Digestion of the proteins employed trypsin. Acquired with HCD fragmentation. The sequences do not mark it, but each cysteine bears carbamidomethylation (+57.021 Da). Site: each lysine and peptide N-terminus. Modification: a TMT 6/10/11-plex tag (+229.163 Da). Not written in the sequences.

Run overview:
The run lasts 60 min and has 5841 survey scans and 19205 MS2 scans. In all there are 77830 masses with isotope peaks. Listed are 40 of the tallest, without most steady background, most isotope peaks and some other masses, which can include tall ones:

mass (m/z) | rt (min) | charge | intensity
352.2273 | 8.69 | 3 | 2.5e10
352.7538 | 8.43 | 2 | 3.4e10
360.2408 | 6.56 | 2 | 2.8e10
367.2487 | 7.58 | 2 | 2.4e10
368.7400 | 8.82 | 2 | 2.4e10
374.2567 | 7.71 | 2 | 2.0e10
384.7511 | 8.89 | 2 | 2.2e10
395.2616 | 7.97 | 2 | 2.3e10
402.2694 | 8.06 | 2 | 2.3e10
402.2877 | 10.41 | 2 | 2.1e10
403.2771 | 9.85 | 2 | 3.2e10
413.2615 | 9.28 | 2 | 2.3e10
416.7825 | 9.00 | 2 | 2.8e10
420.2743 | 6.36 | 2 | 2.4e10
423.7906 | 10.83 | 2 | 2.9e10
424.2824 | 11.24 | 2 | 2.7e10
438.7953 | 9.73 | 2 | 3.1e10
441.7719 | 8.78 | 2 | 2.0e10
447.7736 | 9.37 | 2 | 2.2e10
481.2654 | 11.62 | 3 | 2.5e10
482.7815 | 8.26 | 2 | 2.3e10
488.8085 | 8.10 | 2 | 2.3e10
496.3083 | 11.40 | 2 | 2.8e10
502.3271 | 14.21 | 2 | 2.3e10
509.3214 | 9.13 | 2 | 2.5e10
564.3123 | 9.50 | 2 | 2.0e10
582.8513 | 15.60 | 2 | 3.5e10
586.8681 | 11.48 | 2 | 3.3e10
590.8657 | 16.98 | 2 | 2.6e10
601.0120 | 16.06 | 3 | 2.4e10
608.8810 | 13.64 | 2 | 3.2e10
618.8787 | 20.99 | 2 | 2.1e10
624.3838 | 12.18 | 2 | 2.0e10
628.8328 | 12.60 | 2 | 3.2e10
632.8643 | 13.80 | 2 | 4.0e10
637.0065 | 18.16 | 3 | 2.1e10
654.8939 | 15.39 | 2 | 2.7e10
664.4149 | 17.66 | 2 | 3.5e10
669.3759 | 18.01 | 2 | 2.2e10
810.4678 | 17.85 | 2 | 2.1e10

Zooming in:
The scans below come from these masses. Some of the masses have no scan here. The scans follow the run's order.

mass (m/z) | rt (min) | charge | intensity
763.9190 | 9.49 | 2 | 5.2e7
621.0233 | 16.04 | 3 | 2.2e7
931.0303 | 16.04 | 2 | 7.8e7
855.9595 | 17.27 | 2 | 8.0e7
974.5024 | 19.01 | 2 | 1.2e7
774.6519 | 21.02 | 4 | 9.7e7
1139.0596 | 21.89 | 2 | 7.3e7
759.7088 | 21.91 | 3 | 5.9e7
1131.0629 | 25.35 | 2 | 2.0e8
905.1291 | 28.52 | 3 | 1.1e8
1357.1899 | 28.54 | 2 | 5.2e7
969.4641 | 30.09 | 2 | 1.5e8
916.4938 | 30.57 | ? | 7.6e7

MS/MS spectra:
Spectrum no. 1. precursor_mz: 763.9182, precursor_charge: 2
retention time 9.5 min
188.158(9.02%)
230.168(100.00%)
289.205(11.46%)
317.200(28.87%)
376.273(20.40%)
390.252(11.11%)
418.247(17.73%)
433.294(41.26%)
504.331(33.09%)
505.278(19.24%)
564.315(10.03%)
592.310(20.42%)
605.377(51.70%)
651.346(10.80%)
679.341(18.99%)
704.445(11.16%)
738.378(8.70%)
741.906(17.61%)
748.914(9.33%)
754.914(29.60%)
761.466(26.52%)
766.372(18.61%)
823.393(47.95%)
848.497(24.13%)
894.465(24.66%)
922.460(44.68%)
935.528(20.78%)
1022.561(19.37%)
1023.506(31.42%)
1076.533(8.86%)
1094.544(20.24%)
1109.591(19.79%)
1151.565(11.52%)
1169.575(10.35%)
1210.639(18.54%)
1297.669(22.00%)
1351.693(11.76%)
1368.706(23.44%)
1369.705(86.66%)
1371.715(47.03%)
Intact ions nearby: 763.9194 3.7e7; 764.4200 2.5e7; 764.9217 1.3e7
Peptide matches:
1. STSSSSGVTAGK 99%
Annotated peaks:
230.168 → tag ion
289.205 → a1
317.200 → b1
376.273 → y1
390.252 → a2
418.247 → b2
433.294 → y2
504.331 → y3
505.278 → b3
564.315 → a4
592.310 → b4
605.377 → y4
651.346 → a5
679.341 → b5
704.445 → y5
738.378 → a6
754.914 → precursor-H2O++
761.466 → y6
766.372 → b6
823.393 → b7
848.497 → y7
894.465 → a8
922.460 → b8
935.528 → y8
1022.561 → y9
1023.506 → b9
1076.533 → b10-H2O
1094.544 → b10
1109.591 → y10
1151.565 → b11
1210.639 → y11

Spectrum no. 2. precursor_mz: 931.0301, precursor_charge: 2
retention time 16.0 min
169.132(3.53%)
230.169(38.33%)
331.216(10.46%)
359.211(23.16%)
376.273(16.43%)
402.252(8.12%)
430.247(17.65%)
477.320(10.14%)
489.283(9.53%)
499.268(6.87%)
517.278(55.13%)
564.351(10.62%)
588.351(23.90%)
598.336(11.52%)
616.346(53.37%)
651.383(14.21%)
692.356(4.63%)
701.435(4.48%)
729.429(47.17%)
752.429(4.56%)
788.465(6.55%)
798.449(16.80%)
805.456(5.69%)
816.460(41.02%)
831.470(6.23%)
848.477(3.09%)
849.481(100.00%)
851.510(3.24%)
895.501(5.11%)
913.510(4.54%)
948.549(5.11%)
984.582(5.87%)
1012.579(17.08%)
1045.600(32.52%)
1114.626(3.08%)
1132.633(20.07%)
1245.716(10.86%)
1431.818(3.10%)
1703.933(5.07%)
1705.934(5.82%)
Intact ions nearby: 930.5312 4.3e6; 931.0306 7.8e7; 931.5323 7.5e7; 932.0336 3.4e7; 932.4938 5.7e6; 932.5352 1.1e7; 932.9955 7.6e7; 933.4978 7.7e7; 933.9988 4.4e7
Peptide matches:
1. EASVLSPVPTSSTK 99%
Annotated peaks:
230.169 → tag ion
331.216 → a1
359.211 → b1
376.273 → y1
402.252 → a2
430.247 → b2
477.320 → y2
489.283 → a3
499.268 → b3-H2O
517.278 → b3
564.351 → y3
588.351 → a4
598.336 → b4-H2O
616.346 → b4
651.383 → y4
701.435 → a5
729.429 → b5
752.429 → y5
788.465 → a6
798.449 → b6-H2O
816.460 → b6
831.470 → y6-H2O
849.481 → y6
895.501 → b7-H2O
913.510 → b7
948.549 → y7
984.582 → a8
1012.579 → b8
1045.600 → y8
1114.626 → y9-H2O
1132.633 → y9
1245.716 → y10
1431.818 → y12

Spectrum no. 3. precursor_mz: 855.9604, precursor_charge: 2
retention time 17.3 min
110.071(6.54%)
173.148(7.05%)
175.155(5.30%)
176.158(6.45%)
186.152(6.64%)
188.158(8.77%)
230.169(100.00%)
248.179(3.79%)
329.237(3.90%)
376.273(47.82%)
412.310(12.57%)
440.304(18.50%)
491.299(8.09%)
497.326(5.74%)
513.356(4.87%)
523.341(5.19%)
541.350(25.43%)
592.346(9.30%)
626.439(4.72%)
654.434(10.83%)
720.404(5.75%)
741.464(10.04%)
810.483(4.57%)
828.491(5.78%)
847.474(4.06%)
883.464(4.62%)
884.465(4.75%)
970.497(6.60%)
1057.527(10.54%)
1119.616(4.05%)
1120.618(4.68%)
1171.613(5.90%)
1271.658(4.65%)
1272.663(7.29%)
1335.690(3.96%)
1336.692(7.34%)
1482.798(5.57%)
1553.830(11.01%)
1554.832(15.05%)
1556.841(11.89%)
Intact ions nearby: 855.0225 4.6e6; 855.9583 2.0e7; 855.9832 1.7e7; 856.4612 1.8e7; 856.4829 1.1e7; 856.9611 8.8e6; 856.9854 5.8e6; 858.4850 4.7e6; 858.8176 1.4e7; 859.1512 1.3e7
Peptide matches:
1. VSQMFGDNVQK 60%
2. other 40%
Annotated peaks:
230.169 → tag ion
329.237 → b1
376.273 → y1

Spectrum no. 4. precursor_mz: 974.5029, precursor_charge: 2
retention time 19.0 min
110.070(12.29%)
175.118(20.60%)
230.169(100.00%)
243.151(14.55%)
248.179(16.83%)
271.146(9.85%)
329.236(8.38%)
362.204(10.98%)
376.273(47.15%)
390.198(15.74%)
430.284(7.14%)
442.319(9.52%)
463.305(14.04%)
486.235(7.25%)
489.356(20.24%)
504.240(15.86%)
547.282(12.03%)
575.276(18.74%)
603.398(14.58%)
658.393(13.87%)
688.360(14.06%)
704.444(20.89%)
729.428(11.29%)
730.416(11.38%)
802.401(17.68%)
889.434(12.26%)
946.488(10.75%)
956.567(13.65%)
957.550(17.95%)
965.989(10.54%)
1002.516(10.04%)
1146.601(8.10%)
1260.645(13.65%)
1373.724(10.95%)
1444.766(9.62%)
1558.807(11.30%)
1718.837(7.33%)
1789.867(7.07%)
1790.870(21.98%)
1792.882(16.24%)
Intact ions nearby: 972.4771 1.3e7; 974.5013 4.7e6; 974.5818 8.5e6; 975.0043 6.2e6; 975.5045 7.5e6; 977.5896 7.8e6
Peptide matches:
1. CNALNSLSENQSLLR 99%
Annotated peaks:
175.118 → y1
230.169 → tag ion
362.204 → a1
390.198 → b1
504.240 → b2
547.282 → a3
575.276 → b3
688.360 → b4
730.416 → y6
802.401 → b5
889.434 → b6
946.488 → y8
965.989 → precursor-NH3++
1002.516 → b7
1146.601 → y10
1260.645 → y11
1373.724 → y12
1444.766 → y13
1558.807 → y14

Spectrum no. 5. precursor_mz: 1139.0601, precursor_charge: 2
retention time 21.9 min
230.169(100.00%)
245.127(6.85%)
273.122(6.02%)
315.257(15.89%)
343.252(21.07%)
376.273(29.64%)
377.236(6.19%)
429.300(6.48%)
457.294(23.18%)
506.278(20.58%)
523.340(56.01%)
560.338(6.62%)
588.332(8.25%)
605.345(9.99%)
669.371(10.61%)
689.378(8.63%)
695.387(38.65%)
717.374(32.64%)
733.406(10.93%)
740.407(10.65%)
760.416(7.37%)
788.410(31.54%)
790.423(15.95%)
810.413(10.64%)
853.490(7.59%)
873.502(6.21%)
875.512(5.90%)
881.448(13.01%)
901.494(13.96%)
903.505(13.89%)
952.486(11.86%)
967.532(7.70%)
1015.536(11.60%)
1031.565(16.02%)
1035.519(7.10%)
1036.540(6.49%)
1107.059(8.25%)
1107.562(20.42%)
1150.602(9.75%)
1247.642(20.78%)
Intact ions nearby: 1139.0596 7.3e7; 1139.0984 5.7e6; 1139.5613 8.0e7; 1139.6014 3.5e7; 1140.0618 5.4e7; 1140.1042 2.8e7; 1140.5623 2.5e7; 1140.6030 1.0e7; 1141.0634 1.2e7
Peptide matches:
1. LNMEAINYM(ox)AADGDFK 99%
Annotated peaks:
230.169 → tag ion
315.257 → a1
343.252 → b1
376.273 → y1
429.300 → a2
457.294 → b2
523.340 → y2
560.338 → a3
588.332 → b3
689.378 → a4
695.387 → y4
717.374 → b4
760.416 → a5
788.410 → b5
810.413 → y5
873.502 → a6
881.448 → y6
901.494 → b6
952.486 → y7
1015.536 → b7
1035.519 → y8-CH4SO
1107.059 → precursor-CH4SO++
1107.562 → precursor-CH4SO++ iso1

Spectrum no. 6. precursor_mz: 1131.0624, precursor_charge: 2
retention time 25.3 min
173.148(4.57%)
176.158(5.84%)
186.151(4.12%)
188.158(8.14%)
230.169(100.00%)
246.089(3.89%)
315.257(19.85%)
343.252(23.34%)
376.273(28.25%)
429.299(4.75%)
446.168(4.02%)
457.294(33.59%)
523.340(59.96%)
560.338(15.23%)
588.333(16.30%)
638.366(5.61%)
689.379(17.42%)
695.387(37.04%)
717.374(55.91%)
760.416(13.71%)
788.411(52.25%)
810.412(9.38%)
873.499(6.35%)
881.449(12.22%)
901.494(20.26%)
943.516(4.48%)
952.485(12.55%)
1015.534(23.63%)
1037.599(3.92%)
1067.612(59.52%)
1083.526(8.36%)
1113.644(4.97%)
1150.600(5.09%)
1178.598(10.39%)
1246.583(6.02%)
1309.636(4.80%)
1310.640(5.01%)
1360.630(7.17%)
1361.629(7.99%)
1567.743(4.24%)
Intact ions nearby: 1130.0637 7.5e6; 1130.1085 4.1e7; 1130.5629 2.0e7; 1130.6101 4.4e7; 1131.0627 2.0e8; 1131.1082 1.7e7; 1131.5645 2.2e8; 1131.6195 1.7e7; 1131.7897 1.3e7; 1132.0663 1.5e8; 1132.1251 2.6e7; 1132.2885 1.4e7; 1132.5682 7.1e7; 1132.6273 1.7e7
Compared with scan 5, the neutral mass is about 16.00 Da lighter. Shared peaks include scan 5's b6, b7, y1, y2, y4, y5, y6 and y7.
Peptide matches:
1. LNMEAINYMAADGDFK 99%
Annotated peaks:
230.169 → tag ion
246.089 → internal NM
315.257 → a1
343.252 → b1
376.273 → y1
429.299 → a2
446.168 → internal NMEA
457.294 → b2
523.340 → y2
560.338 → a3
588.333 → b3
638.366 → y3
689.379 → a4
695.387 → y4
717.374 → b4
760.416 → a5
788.411 → b5
810.412 → y5
873.499 → a6
881.449 → y6
901.494 → b6
952.485 → y7
1015.534 → b7
1083.526 → y8
1150.600 → a8
1178.598 → b8
1246.583 → y9
1309.636 → b9
1310.640 → b9 iso1
1360.630 → y10
1361.629 → y10 iso1

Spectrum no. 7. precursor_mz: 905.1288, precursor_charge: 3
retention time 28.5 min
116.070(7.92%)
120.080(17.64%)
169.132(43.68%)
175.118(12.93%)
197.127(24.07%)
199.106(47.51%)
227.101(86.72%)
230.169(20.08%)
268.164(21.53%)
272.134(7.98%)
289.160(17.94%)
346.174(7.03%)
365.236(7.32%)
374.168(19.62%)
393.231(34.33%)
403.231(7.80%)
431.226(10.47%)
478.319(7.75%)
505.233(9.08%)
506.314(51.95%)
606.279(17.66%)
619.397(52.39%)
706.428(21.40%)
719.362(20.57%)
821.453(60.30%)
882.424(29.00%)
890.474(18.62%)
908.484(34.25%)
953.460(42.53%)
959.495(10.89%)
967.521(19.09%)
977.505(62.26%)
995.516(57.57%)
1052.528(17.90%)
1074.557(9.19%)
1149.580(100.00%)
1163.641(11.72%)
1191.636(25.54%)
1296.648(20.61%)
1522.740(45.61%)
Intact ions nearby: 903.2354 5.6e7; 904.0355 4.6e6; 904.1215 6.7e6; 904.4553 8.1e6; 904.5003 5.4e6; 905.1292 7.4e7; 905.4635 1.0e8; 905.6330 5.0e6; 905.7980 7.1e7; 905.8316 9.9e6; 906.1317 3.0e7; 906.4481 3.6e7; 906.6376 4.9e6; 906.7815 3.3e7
Peptide matches:
1. YILSDSSPVPEFPVAYLTSENR 99%
Annotated peaks:
120.080 → F immonium
169.132 → internal PV-CO
175.118 → y1
197.127 → internal PV
199.106 → internal PE-CO
227.101 → internal PE
230.169 → tag ion
268.164 → internal PVA
272.134 → y2-NH3
289.160 → y2
365.236 → a1
374.168 → internal PEF
393.231 → b1
431.226 → internal PVAY
478.319 → a2
505.233 → y4
506.314 → b2
606.279 → y5
619.397 → b3
706.428 → b4
719.362 → y6
821.453 → b5
882.424 → y7
890.474 → b6-H2O
908.484 → b6
953.460 → y8
967.521 → a7
977.505 → b7-H2O
995.516 → b7
1052.528 → y9
1074.557 → b8-H2O
1149.580 → y10
1163.641 → a9
1191.636 → b9
1296.648 → y11
1522.740 → y13

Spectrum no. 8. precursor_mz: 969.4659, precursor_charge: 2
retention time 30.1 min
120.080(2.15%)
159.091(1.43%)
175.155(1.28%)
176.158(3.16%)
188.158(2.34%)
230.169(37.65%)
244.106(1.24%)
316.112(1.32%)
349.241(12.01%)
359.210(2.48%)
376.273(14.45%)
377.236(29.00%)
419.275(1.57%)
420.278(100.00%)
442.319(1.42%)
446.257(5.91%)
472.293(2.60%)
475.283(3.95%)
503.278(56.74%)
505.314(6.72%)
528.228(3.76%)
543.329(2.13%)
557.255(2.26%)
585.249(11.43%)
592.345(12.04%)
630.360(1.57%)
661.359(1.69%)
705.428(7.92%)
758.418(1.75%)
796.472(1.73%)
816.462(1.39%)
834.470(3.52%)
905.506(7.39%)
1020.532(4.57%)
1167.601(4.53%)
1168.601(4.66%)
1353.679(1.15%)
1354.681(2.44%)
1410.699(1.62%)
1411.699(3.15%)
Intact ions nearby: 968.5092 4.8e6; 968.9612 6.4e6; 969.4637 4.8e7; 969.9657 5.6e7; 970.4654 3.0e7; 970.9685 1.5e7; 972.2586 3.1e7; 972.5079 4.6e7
Peptide matches: not identified

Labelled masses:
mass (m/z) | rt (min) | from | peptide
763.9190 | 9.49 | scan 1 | STSSSSGVTAGK
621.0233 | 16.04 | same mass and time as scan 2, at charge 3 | EASVLSPVPTSSTK
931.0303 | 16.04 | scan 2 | EASVLSPVPTSSTK
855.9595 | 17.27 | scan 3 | VSQMFGDNVQK (uncertain)
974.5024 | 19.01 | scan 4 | CNALNSLSENQSLLR
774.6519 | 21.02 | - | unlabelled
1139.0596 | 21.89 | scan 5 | LNMEAINYM(ox)AADGDFK
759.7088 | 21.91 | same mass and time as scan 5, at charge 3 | LNMEAINYM(ox)AADGDFK
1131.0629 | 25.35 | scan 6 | LNMEAINYMAADGDFK
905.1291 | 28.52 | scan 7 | YILSDSSPVPEFPVAYLTSENR
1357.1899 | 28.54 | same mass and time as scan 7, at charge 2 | YILSDSSPVPEFPVAYLTSENR
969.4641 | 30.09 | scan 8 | unlabelled
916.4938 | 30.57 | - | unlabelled